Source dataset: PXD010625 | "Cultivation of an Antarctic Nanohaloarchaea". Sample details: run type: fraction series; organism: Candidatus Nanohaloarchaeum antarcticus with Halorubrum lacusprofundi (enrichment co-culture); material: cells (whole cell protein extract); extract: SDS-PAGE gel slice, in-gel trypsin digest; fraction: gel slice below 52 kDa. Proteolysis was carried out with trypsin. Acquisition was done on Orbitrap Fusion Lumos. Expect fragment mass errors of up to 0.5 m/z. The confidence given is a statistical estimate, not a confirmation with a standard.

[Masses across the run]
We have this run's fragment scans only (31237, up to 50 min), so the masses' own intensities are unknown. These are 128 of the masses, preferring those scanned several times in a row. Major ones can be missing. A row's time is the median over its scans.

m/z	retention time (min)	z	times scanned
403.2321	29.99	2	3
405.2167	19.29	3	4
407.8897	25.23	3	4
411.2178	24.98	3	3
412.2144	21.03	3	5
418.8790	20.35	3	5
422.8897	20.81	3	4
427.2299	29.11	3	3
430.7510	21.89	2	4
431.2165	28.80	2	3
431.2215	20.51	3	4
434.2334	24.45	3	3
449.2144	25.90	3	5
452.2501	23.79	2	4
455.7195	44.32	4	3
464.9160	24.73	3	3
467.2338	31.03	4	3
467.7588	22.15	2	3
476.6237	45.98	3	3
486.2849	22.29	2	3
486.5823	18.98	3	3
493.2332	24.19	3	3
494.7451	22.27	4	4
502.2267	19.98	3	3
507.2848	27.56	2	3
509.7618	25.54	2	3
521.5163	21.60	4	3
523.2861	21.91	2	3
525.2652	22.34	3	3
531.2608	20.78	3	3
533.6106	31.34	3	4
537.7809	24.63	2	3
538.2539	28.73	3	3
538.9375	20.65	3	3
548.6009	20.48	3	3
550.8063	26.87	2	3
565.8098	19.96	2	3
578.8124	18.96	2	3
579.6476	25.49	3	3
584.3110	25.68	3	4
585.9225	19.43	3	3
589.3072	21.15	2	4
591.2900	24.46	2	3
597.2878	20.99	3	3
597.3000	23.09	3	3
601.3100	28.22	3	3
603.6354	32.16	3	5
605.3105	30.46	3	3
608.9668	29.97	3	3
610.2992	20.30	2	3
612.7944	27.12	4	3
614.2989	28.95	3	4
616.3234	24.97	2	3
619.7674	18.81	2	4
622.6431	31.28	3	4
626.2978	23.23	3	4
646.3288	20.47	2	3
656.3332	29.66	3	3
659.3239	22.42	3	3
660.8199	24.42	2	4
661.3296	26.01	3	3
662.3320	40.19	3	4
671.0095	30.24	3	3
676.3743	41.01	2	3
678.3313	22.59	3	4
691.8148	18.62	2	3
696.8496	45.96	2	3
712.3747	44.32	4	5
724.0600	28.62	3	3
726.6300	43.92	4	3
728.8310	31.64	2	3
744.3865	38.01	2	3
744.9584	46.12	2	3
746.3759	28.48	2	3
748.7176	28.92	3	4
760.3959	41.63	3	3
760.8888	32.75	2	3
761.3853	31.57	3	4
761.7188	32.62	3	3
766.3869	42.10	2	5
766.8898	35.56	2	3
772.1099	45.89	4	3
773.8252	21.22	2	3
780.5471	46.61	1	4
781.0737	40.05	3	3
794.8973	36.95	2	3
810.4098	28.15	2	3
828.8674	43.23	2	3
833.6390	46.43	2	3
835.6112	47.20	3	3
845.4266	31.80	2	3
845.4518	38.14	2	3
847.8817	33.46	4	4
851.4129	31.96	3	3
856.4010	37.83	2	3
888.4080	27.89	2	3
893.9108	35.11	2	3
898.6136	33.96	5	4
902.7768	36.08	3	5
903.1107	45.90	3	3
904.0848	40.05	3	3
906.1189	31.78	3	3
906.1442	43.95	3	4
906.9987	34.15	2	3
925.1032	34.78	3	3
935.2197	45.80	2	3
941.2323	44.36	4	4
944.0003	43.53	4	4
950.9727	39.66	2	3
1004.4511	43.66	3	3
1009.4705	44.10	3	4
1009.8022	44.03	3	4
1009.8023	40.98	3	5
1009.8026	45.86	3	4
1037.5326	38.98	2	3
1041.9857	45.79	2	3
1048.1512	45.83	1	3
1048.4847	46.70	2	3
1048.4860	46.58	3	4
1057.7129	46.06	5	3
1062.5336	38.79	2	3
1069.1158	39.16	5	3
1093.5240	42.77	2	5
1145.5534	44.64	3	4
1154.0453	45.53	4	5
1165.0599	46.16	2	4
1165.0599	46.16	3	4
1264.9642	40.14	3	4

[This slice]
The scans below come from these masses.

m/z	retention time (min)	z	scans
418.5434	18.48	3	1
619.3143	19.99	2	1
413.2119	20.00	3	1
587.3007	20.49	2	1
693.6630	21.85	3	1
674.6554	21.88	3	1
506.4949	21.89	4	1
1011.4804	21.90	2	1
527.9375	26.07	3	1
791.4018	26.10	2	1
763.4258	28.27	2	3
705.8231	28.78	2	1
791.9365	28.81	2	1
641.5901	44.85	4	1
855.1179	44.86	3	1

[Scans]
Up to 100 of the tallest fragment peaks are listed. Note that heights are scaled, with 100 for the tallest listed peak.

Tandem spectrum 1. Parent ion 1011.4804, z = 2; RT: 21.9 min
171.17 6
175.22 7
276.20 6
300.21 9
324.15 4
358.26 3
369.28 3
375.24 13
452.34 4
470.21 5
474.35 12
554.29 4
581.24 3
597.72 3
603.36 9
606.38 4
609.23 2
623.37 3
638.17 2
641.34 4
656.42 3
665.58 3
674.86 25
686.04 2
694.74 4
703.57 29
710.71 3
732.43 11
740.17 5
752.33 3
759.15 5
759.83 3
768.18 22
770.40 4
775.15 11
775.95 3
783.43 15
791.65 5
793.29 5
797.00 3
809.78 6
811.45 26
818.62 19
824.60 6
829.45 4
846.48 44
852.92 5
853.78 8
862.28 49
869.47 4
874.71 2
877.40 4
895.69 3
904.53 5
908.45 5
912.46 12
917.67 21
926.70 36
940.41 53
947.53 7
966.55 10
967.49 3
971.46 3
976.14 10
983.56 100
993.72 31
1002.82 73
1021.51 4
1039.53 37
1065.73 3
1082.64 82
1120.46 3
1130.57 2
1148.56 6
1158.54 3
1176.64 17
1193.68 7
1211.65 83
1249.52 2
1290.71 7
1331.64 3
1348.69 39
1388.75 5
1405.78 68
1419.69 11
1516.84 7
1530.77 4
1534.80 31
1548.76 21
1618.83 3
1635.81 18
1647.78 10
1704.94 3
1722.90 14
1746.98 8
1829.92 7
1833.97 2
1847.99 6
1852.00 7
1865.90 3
Assignments: 171.17 is b2+ | 175.22 is y1+ | 276.20 is y2+ | 300.21 is b3+ | 358.26 is y3-NH3+ | 369.28 is b4-H2O+ | 375.24 is y3+ | 470.21 is b5-H2O+ | 474.35 is y4+ | 603.36 is y5+ | 606.38 is y10++ | 656.42 is b7-H2O+ | 674.86 is y11++ | 703.57 is y12++ | 732.43 is y6+ | 768.18 is y13++ | 775.15 is b14++ | 783.43 is a8+ | 811.45 is b8+ | 818.62 is y14++ | 829.45 is y7-NH3+ | 846.48 is y7+ | 862.28 is y15++ | 912.46 is a9+ | 917.67 is y16-H2O++ | 926.70 is y16++ | 940.41 is b9+ | 966.55 is y8-NH3+ | 967.49 is y8-NH3+ isotope | 976.14 is y17++ | 983.56 is y8+ | 1002.82 is p-H2O++ | 1021.51 is b10-H2O+ | 1039.53 is b10+ | 1082.64 is y9+ | 1148.56 is a11+ | 1158.54 is b11-H2O+ | 1176.64 is b11+ | 1193.68 is y10-H2O+ | 1211.65 is y10+ | 1290.71 is b12+ | 1331.64 is y11-NH3+ | 1348.69 is y11+ | 1388.75 is y12-NH3+ | 1405.78 is y12+ | 1419.69 is b13+ | 1516.84 is y13-H2O+ | 1530.77 is b14-H2O+ | 1534.80 is y13+ | 1548.76 is b14+ | 1618.83 is y14-NH3+ | 1635.81 is y14+ | 1647.78 is b15+ | 1704.94 is y15-H2O+ | 1722.90 is y15+ | 1746.98 is b16+ | 1829.92 is b17-H2O+ | 1833.97 is y16-H2O+ | 1847.99 is b17+ | 1852.00 is y16+
Best hit: AVESTEGHEVHNEEVVTR (confident)

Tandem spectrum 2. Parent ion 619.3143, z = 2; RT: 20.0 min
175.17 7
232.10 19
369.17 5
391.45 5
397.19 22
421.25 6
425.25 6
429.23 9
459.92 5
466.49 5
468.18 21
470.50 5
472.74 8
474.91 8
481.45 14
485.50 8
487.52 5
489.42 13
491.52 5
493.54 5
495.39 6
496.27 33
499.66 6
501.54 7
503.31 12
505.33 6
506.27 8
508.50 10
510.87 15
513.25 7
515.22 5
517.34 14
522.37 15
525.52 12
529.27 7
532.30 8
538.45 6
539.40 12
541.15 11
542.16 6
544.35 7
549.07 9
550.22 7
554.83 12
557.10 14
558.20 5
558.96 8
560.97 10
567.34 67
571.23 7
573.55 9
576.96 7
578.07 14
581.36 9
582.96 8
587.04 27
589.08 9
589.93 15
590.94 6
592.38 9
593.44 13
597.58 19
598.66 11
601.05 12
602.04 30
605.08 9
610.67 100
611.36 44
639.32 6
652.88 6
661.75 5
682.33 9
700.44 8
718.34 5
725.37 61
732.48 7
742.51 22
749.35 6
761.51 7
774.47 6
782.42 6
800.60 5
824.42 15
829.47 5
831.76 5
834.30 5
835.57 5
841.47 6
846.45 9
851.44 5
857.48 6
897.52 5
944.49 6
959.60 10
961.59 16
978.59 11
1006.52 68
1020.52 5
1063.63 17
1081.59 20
Assignments: 175.17 is y1+ | 232.10 is y2+ or a3+ | 369.17 is a4+ | 397.19 is b4+ | 489.42 is y4+ | 496.27 is b5+ | 525.52 is y9++ | 593.44 is b6+ | 610.67 is p-H2O++ | 725.37 is y6-NH3+ | 732.48 is b7-NH3+ | 742.51 is y6+ | 749.35 is b7+ | 824.42 is y7-NH3+ | 841.47 is y7+ | 961.59 is y8-NH3+ | 978.59 is y8+ | 1006.52 is b9+ | 1063.63 is b10+
Best hit: GMAHVPRQEGR (confident)

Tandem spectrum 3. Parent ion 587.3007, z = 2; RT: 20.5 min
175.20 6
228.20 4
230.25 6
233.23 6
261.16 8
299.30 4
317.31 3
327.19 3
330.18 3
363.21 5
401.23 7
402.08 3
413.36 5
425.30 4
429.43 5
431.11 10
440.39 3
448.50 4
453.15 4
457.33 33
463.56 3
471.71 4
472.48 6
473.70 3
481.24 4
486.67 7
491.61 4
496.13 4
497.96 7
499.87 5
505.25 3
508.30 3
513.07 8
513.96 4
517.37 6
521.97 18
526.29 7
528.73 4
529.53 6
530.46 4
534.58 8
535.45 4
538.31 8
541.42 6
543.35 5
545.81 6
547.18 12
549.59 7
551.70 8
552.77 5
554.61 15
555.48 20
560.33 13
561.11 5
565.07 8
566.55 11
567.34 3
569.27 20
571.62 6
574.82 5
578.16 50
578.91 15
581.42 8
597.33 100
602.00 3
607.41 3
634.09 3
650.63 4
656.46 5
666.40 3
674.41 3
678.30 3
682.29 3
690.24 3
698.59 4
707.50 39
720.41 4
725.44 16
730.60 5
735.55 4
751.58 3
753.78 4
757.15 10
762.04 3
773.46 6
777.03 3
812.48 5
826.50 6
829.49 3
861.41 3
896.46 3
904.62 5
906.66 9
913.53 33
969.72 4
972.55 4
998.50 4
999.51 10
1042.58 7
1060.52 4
Assignments: 175.20 is y1+ | 261.16 is b2+ | 330.18 is b3-H2O+ | 401.23 is y3+ | 431.11 is b4-H2O+ | 457.33 is y8++ | 521.97 is y9++ | 560.33 is b5-NH3+ | 578.16 is p-H2O++ | 597.33 is y5+ | 674.41 is b6+ | 725.44 is y6+ | 773.46 is b7+ | 826.50 is y7+ | 896.46 is y8-NH3+ | 913.53 is y8+ | 999.51 is b9+ | 1042.58 is y9+
Best hit: MESTKPVPER (confident)

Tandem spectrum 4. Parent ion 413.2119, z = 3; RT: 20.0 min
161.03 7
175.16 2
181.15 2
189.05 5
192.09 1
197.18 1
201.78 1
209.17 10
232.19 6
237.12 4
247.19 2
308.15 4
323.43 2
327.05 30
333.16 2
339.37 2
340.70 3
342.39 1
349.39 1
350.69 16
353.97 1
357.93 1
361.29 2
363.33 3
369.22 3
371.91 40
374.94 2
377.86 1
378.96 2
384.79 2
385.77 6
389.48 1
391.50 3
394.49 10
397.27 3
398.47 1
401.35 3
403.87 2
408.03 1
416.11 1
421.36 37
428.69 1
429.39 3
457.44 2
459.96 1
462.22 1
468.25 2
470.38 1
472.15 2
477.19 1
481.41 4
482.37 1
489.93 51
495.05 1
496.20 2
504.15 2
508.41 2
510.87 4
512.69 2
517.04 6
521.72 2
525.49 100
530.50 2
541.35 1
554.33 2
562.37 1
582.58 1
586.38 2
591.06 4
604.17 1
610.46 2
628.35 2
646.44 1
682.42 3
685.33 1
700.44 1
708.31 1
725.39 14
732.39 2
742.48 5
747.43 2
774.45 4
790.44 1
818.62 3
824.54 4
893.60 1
Same neutral mass as scan 2, at another charge and at about the same time. Shared peaks include scan 2's b4+, b5+, y1+, y6+ and y9++.
Assignments: 161.03 is a2+ | 175.16 is y1+ | 181.15 is y3++ | 189.05 is b2+ | 327.05 is y8+++ | 350.69 is y9+++ | 371.91 is y6++ | 394.49 is y10+++ | 397.27 is b4+ | 421.36 is y7++ | 489.93 is y8++ | 496.20 is b5+ | 525.49 is y9++ | 591.06 is y10++ | 725.39 is y6-NH3+ | 742.48 is y6+
Best hit: GMAHVPRQEGR (confident)

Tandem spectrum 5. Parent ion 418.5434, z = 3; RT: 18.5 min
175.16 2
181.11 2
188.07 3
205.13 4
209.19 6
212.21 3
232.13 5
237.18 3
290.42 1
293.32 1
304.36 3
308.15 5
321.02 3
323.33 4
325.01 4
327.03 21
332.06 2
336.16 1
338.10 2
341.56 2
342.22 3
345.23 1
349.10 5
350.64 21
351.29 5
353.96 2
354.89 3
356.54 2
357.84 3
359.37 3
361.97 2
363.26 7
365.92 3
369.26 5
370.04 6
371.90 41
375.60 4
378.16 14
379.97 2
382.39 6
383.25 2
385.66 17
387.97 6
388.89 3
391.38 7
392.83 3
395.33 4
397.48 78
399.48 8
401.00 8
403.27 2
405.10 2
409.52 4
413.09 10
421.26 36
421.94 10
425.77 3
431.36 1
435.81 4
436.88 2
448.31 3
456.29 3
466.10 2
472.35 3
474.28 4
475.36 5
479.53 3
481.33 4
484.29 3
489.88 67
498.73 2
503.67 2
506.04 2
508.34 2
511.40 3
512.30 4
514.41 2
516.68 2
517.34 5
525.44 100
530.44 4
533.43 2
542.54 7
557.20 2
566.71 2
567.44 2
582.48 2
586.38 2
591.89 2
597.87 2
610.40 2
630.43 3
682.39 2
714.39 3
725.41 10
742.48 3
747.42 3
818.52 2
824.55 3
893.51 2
Compared with scan 2, the neutral mass is about 15.99 Da heavier. Shared peaks include scan 2's y6+ and y9++. Shifted by that mass: scan 2's b4+ to 413.09, b5+ to 512.30.
Assignments: 205.13 is b2+ | 232.13 is y2+ | 327.03 is y8+++ | 350.64 is y9+++ | 371.90 is y6++ | 413.09 is b4+ | 421.26 is y7++ | 489.88 is y8++ | 512.30 is b5+ | 525.44 is y9++ | 725.41 is y6-NH3+ | 742.48 is y6+
Best hit: GM[Oxidation]AHVPRQEGR (confident)

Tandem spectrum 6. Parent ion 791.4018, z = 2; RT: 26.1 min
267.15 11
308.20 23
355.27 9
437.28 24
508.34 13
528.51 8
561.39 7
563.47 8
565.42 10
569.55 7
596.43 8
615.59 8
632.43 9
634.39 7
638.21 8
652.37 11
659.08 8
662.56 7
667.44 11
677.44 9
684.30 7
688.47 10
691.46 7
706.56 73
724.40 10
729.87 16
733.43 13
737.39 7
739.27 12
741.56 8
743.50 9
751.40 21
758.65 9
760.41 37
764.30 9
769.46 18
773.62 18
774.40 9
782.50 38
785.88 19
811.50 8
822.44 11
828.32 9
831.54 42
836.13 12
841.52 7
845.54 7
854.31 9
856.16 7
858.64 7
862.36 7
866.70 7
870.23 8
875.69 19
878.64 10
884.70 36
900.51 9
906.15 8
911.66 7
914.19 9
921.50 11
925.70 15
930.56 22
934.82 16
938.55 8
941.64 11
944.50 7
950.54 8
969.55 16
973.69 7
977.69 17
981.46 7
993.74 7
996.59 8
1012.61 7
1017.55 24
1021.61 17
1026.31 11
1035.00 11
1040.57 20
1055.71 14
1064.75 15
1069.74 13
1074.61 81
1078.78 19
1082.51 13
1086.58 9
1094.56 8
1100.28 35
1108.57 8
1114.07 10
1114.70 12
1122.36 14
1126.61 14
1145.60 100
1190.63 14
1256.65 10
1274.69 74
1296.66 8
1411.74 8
Assignments: 308.20 is b3+ | 437.28 is b4+ | 508.34 is b5+ | 561.39 is y5+ | 565.42 is b6+ | 632.43 is y6+ | 634.39 is b7-H2O+ | 652.37 is b7+ | 706.56 is y15++ | 733.43 is b8-H2O+ | 751.40 is b8+ | 760.41 is y8+ | 782.50 is p-H2O++ | 822.44 is b9+ | 831.54 is y9+ | 930.56 is y10+ | 950.54 is b11+ | 1017.55 is y11+ | 1021.61 is b12+ | 1074.61 is y12+ | 1108.57 is b13+ | 1145.60 is y13+ | 1256.65 is y14-H2O+ | 1274.69 is y14+ | 1411.74 is y15+
Best hit: AVHEAGSVAGAASELGR (confident)

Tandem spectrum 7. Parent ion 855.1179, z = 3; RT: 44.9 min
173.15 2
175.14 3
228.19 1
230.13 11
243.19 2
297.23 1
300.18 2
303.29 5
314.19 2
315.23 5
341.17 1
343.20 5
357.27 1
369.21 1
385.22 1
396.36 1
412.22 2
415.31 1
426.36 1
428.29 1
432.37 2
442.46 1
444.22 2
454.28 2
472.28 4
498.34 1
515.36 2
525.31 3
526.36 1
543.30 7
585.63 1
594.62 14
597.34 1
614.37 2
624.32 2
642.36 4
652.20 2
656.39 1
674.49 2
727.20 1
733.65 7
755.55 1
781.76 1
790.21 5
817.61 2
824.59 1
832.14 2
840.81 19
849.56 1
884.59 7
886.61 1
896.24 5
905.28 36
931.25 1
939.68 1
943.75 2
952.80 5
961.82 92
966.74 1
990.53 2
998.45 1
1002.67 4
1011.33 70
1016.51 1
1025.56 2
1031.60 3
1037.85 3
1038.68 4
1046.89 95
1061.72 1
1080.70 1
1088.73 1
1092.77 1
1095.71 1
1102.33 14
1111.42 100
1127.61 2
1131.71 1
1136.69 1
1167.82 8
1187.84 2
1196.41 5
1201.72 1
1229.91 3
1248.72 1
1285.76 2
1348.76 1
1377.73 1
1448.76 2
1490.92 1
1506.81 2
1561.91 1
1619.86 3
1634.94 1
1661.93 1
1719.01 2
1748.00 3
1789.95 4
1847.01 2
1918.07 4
Assignments: 175.14 is y1+ | 230.13 is b3+ | 303.29 is y2+ | 315.23 is a4+ | 343.20 is b4+ | 432.37 is y3+ | 454.28 is b5-H2O+ | 472.28 is b5+ | 525.31 is b6-H2O+ | 526.36 is b6-H2O+ isotope | 594.62 is y9++ | 642.36 is b7+ | 652.20 is y10++ | 733.65 is y11++ | 790.21 is y12++ | 840.81 is y13++ or b15++ | 896.24 is y14-H2O++ | 905.28 is y14++ | 952.80 is y15-H2O++ | 961.82 is y15++ | 1011.33 is y16++ | 1031.60 is y8+ | 1037.85 is y17-H2O++ | 1046.89 is y17++ | 1102.33 is y18-H2O++ | 1111.42 is y18++ | 1167.82 is y19++ | 1187.84 is y9+ | 1196.41 is y20++ | 1448.76 is y11-NH3+
Best hit: DGGLEAVIETLYDRFPIIEEKR (confident)

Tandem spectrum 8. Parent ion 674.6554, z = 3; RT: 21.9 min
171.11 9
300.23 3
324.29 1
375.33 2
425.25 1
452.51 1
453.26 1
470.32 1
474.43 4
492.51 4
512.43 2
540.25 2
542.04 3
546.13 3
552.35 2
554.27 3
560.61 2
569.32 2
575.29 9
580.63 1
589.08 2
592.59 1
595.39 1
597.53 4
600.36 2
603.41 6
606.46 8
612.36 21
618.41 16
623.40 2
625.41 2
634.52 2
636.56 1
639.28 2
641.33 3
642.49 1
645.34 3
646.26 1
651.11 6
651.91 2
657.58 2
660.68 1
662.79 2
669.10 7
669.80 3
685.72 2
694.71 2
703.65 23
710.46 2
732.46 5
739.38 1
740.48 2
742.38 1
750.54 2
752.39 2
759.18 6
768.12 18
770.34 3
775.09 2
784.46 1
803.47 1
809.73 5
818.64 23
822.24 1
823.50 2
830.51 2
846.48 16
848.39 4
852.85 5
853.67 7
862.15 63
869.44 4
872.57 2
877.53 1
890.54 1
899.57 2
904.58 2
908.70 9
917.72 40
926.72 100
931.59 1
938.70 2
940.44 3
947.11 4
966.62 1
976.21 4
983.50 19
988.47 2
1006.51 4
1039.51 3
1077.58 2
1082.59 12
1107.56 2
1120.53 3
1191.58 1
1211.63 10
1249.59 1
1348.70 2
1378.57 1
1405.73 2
Same neutral mass as scan 1, at another charge and at about the same time. Recurring here: scan 1's y11+, y12+, y12++, y13++, y14++, y15++, y16++ and y17++.
Assignments: 171.11 is b2+ | 300.23 is b3+ | 375.33 is y3+ | 474.43 is y4+ | 542.04 is y9++ | 575.29 is y15+++ | 603.41 is y5+ | 606.46 is y10++ | 612.36 is y16-H2O+++ or y16-NH3+++ | 618.41 is y16+++ | 703.65 is y12++ | 732.46 is y6+ | 768.12 is y13++ | 775.09 is b14++ | 818.64 is y14++ | 846.48 is y7+ | 862.15 is y15++ | 917.72 is y16-H2O++ | 926.72 is y16++ | 940.44 is b9+ | 976.21 is y17++ | 983.50 is y8+ | 1039.51 is b10+ | 1082.59 is y9+ | 1211.63 is y10+ | 1348.70 is y11+ | 1405.73 is y12+
Best hit: AVESTEGHEVHNEEVVTR (confident)

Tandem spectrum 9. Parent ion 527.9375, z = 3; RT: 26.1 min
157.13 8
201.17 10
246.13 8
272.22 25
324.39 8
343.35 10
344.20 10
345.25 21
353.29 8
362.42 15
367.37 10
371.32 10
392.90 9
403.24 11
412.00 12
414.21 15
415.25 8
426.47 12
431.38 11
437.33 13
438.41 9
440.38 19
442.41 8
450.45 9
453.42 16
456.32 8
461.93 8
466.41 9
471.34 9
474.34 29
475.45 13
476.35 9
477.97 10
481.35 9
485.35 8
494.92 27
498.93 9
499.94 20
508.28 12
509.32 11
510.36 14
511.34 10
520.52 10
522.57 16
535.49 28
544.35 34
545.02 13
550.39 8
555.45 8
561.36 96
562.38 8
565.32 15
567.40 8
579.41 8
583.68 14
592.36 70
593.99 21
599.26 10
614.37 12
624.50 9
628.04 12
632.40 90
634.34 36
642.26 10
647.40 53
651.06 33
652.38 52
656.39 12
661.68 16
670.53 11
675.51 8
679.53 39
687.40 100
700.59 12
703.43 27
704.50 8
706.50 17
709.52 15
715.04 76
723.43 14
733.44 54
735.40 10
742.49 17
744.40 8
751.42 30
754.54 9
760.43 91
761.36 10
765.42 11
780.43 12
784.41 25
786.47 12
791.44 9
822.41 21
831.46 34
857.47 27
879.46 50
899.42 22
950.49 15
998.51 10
Same neutral mass as scan 6, at another charge and at about the same time. Recurring here: that scan's b8+, b9+, b11+, y5+, y6+, y8+, y9+ and y15++.
Assignments: 157.13 is y1-H2O+ | 345.25 is y3+ | 412.00 is b9++ | 437.33 is b4+ | 440.38 is b10++ | 456.32 is y4-H2O+ | 474.34 is y4+ | 475.45 is y4+ isotope | 508.28 is b5+ | 544.35 is y5-NH3+ | 561.36 is y5+ | 562.38 is y5+ isotope | 565.32 is b6+ | 614.37 is y6-H2O+ | 632.40 is y6+ | 634.34 is b7-H2O+ | 652.38 is b7+ | 703.43 is y7+ | 706.50 is y15++ | 733.44 is b8-H2O+ | 751.42 is b8+ | 760.43 is y8+ | 761.36 is y8+ isotope | 822.41 is b9+ | 831.46 is y9+ | 879.46 is b10+ | 950.49 is b11+
Best hit: AVHEAGSVAGAASELGR (confident)

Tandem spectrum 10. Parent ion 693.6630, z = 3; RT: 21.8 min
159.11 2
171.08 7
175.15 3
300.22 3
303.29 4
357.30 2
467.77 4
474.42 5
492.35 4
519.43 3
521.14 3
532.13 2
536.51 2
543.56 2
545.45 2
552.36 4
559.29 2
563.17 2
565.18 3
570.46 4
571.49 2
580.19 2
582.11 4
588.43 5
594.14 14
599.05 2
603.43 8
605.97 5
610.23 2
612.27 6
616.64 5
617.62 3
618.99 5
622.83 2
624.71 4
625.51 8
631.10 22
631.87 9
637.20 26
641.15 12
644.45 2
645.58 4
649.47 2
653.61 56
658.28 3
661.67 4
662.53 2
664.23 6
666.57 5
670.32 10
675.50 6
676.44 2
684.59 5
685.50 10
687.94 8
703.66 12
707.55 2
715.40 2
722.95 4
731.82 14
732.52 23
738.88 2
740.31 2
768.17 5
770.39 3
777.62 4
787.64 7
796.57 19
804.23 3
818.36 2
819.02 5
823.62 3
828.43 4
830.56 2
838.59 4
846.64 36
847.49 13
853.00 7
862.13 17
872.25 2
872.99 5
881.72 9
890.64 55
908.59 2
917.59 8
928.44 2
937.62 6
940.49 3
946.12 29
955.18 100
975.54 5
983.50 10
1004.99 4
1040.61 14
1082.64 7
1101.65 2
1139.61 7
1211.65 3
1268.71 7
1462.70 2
Against scan 1, this peptide measures about 57.02 Da heavier. Recurring here: that scan's b2+, b3+, b9+, y1+, y4+, y5+, y6+ and y7+. Shifted by that mass, divided by the ion's charge: that scan's y8+ to 1040.61, y9+ to 1139.61, y10+ to 1268.71, y11++ to 703.66, y12+ to 1462.70.
Assignments: 171.08 is b2+ | 175.15 is y1+ | 300.22 is b3+ | 357.30 is y3-H2O+ | 474.42 is y4+ | 570.46 is y9++ | 594.14 is y15+++ | 603.43 is y5+ | 637.20 is y16+++ | 670.32 is y17+++ | 687.94 is p-H2O+++ | 703.66 is y11++ | 731.82 is y12++ | 732.52 is y6+ | 738.88 is b13++ | 796.57 is y13++ | 846.64 is y7+ | 847.49 is y7+ isotope | 853.00 is b15++ | 881.72 is y15-H2O++ | 890.64 is y15++ | 940.49 is b9+ | 946.12 is y16-H2O++ | 955.18 is y16++ | 1040.61 is y8+ | 1139.61 is y9+ | 1268.71 is y10+ | 1462.70 is y12+
Best hit: AVESTEGHEVH[Carbamidomethyl]NEEVVTR (possible); else AVESTEGH[Carbamidomethyl]EVHNEEVVTR (unlikely)
The fragments leave the site open.

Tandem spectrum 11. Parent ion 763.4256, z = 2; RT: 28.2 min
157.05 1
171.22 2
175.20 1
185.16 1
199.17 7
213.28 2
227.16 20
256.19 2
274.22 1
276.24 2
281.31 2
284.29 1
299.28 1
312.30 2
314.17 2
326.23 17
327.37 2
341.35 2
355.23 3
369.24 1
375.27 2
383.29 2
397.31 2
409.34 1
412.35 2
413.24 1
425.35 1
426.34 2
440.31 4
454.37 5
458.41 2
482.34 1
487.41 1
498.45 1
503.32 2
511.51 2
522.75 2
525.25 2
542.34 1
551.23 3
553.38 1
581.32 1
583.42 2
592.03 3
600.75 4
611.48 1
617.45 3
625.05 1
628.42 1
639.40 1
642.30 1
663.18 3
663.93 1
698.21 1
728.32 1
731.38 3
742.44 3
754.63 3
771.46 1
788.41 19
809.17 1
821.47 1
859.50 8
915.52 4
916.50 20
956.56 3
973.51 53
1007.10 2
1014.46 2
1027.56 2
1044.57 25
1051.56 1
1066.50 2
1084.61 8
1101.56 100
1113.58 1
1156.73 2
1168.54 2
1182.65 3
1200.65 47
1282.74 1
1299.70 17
Assignments: 199.17 is a2+ | 227.16 is b2+ | 276.24 is y2+ | 326.23 is b3+ | 454.37 is a5+ | 525.25 is a6+ | 551.23 is y12++ | 600.75 is y13++ | 617.45 is y5+ | 731.38 is y6+ | 754.63 is p-H2O++ | 788.41 is y7+ | 859.50 is y8+ | 916.50 is y9+ | 956.56 is y10-NH3+ | 973.51 is y10+ | 1027.56 is y11-NH3+ | 1044.57 is y11+ | 1084.61 is y12-NH3+ | 1101.56 is y12+ | 1182.65 is y13-H2O+ | 1200.65 is y13+ | 1299.70 is y14+
Best hit: ILVVGAGGAGNNQVTR (probable)

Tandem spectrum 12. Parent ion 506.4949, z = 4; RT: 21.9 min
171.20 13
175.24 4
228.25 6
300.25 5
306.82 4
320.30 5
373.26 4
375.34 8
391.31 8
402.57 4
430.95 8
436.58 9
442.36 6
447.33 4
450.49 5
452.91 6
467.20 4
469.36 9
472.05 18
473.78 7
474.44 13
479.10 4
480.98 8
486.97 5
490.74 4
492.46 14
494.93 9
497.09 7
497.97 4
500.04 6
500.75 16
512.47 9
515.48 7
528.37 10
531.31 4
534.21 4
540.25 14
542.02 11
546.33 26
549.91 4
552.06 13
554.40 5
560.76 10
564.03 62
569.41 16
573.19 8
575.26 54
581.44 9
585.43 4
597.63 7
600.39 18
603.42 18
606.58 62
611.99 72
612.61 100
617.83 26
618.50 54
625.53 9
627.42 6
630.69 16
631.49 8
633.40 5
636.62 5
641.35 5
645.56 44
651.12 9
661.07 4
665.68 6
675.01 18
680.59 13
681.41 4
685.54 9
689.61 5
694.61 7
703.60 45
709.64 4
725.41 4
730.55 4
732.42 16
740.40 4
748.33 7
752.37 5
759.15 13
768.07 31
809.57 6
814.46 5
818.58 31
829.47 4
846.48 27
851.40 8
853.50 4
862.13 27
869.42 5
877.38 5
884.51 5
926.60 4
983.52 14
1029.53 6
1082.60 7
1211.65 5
Assignments: 171.20 is b2+ | 175.24 is y1+ | 300.25 is b3+ | 375.34 is y3+ | 469.36 is y12+++ | 474.44 is y4+ | 492.46 is y8++ | 512.47 is y13+++ | 542.02 is y9++ | 546.33 is y14+++ | 575.26 is y15+++ | 585.43 is y5-H2O+ | 603.42 is y5+ | 606.58 is y10++ | 651.12 is y17+++ | 675.01 is y11++ | 703.60 is y12++ | 732.42 is y6+ | 768.07 is y13++ | 818.58 is y14++ | 829.47 is y7-NH3+ | 846.48 is y7+ | 862.13 is y15++ | 926.60 is y16++ | 983.52 is y8+ | 1082.60 is y9+ | 1211.65 is y10+
Best hit: AVESTEGHEVHNEEVVTR selected as M+1 (confident)

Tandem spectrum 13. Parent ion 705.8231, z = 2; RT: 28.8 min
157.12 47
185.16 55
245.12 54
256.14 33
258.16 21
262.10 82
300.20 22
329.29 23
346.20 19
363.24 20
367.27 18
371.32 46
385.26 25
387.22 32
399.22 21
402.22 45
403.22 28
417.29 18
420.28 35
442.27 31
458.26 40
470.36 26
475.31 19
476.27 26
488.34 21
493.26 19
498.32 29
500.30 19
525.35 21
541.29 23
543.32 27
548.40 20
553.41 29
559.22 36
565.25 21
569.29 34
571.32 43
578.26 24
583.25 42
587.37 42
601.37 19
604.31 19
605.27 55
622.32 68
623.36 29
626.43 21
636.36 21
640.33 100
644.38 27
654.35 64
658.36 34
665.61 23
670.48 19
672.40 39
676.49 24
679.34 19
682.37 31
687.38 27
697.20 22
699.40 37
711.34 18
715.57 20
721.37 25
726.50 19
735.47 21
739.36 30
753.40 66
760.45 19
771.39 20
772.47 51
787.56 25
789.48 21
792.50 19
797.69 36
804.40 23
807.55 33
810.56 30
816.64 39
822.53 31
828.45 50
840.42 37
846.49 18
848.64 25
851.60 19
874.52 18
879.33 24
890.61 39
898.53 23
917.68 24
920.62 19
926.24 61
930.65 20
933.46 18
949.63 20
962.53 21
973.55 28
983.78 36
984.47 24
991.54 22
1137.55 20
Assignments: 157.12 is a2+ | 185.16 is b2+ | 256.14 is b3+ | 262.10 is y2+ | 346.20 is y3-NH3+ | 363.24 is y3+ | 371.32 is b4+ | 420.28 is y4+ | 442.27 is b5+ | 543.32 is a6+ | 565.25 is y5-H2O+ | 571.32 is b6+ | 583.25 is y5+ | 640.33 is y6+ | 644.38 is a7+ | 654.35 is b7-H2O+ | 672.40 is b7+ | 721.37 is y7-H2O+ | 739.36 is y7+ | 753.40 is b8-H2O+ | 771.39 is b8+ | 828.45 is b9+ | 840.42 is y8+ | 973.55 is b10-H2O+ | 991.54 is b10+ | 1137.55 is y11-H2O+
Best hit: ALADAETVGYGTNE (confident)

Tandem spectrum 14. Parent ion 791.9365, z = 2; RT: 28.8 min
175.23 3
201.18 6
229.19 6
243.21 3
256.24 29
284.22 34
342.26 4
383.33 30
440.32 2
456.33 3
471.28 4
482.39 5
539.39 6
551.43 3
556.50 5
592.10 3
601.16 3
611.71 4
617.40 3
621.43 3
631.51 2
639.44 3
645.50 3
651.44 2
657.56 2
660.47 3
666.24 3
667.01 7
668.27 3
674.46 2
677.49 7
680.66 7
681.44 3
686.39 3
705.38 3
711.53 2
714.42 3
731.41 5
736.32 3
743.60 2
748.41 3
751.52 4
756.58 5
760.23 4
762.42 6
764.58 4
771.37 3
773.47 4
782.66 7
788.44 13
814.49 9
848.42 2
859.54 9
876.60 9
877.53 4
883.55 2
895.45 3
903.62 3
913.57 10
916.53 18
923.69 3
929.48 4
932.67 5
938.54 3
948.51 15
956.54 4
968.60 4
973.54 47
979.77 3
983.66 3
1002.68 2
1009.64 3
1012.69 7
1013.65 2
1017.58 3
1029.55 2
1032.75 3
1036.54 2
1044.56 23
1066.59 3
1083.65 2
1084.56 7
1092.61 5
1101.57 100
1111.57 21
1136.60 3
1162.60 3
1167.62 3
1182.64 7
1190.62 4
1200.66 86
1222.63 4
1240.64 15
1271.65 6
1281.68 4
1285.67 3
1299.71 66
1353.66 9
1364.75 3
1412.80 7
Compared with scan 11, the neutral mass is about 57.02 Da heavier. Shared peaks include scan 11's y7+, y8+, y9+, y10+, y11+, y12+, y13+ and y14+. Moved by the same mass: that scan's b2+ to 284.22, b3+ to 383.33.
Assignments: 175.23 is y1+ | 256.24 is a2+ | 284.22 is b2+ | 383.33 is b3+ | 482.39 is b4+ | 539.39 is b5+ | 617.40 is y5+ | 639.44 is a7+ | 714.42 is y6-NH3+ | 731.41 is y6+ | 771.37 is y7-NH3+ | 788.44 is y7+ | 859.54 is y8+ | 916.53 is y9+ | 938.54 is a11+ | 948.51 is b11-H2O+ | 956.54 is y10-NH3+ | 973.54 is y10+ | 1044.56 is y11+ | 1083.65 is y12-H2O+ | 1084.56 is y12-NH3+ | 1101.57 is y12+ | 1182.64 is y13-H2O+ | 1190.62 is b13-H2O+ | 1200.66 is y13+ | 1281.68 is y14-H2O+ | 1299.71 is y14+ | 1412.80 is y15+
Best hit: [Carbamidomethyl]-ILVVGAGGAGNNQVTR (probable)

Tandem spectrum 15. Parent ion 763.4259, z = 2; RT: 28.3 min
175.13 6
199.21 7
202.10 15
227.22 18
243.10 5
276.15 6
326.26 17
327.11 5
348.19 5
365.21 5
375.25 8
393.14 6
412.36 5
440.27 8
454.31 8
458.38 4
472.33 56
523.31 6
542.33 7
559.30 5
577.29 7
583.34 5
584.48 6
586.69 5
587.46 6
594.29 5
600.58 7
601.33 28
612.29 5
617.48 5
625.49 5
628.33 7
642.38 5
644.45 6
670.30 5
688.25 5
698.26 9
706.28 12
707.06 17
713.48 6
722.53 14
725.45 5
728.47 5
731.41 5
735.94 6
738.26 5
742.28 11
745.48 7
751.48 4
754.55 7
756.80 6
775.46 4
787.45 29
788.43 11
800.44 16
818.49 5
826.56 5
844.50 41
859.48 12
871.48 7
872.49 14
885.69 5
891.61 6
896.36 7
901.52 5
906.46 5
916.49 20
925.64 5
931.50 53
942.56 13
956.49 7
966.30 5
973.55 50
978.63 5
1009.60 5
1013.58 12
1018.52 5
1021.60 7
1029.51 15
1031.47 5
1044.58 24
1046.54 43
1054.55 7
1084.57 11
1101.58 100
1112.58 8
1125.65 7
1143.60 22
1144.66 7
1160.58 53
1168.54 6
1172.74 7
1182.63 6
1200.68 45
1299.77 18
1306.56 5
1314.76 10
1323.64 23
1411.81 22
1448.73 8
The same precursor as scan 11 and at about the same time. Recurring here: that scan's y7+, y8+, y9+, y10+, y11+, y12+, y13+ and y14+.
Assignments: 175.13 is y1+ | 199.21 is a2+ | 227.22 is b2+ | 276.15 is y2+ | 326.26 is b3+ | 375.25 is y3+ | 454.31 is a5+ | 617.48 is y5+ | 707.06 is y15++ | 713.48 is y6-H2O+ | 731.41 is y6+ | 754.55 is p-H2O++ | 788.43 is y7+ | 859.48 is y8+ | 891.61 is b11-H2O+ | 916.49 is y9+ | 956.49 is y10-NH3+ | 973.55 is y10+ | 1044.58 is y11+ | 1084.57 is y12-NH3+ | 1101.58 is y12+ | 1182.63 is y13-H2O+ | 1200.68 is y13+ | 1299.77 is y14+
Best hit: ILVVGAGGAGNNQVTR (probable)

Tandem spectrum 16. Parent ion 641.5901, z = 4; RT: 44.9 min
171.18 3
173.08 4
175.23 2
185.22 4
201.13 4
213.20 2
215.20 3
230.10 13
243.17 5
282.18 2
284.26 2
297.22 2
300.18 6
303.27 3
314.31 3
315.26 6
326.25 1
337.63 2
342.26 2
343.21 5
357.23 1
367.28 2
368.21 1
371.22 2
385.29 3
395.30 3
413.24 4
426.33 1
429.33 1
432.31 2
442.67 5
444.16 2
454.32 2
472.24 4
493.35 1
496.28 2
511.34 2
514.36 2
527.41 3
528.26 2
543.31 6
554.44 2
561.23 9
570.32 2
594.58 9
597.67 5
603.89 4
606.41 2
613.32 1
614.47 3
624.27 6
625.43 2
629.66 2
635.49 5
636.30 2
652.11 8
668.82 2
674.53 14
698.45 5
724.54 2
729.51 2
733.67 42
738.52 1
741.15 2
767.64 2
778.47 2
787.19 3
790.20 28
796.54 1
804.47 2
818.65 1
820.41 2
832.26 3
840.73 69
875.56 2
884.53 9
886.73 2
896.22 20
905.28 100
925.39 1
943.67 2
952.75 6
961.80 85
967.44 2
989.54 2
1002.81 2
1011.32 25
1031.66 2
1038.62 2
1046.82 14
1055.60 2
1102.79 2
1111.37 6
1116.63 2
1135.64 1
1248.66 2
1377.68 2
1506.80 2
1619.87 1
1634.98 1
Same neutral mass as scan 7, at another charge and at about the same time. The peaks in common include scan 7's y10++, y11++, y12++, y14++, y15++, y16++, y17++ and y18++.
Assignments: 173.08 is b2+ | 230.10 is b3+ | 303.27 is y2+ | 343.21 is b4+ | 432.31 is y3+ | 454.32 is b5-H2O+ | 472.24 is b5+ | 561.23 is y4+ | 594.58 is y9++ | 624.27 is b7-H2O+ | 625.43 is b7-H2O+ isotope | 652.11 is y10++ | 674.53 is y5+ or y16+++ | 733.67 is y11++ | 790.20 is y12++ | 840.73 is y13++ or b15++ | 884.53 is y7+ | 896.22 is y14-H2O++ | 905.28 is y14++ | 952.75 is y15-H2O++ | 961.80 is y15++ | 1011.32 is y16++ | 1046.82 is y17++ | 1111.37 is y18++
Best hit: DGGLEAVIETLYDRFPIIEEKR (confident)

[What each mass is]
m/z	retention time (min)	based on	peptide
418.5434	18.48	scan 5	GM[Oxidation]AHVPRQEGR
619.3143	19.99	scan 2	GMAHVPRQEGR
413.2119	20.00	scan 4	GMAHVPRQEGR
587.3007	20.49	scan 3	MESTKPVPER
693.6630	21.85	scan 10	AVESTEGHEVH[Carbamidomethyl]NEEVVTR (uncertain)
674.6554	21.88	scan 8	AVESTEGHEVHNEEVVTR
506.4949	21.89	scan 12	AVESTEGHEVHNEEVVTR selected as M+1
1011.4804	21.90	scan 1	AVESTEGHEVHNEEVVTR
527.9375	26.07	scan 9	AVHEAGSVAGAASELGR
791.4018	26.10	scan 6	AVHEAGSVAGAASELGR
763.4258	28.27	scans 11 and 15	ILVVGAGGAGNNQVTR
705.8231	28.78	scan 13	ALADAETVGYGTNE
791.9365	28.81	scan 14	[Carbamidomethyl]-ILVVGAGGAGNNQVTR
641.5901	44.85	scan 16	DGGLEAVIETLYDRFPIIEEKR
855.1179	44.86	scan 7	DGGLEAVIETLYDRFPIIEEKR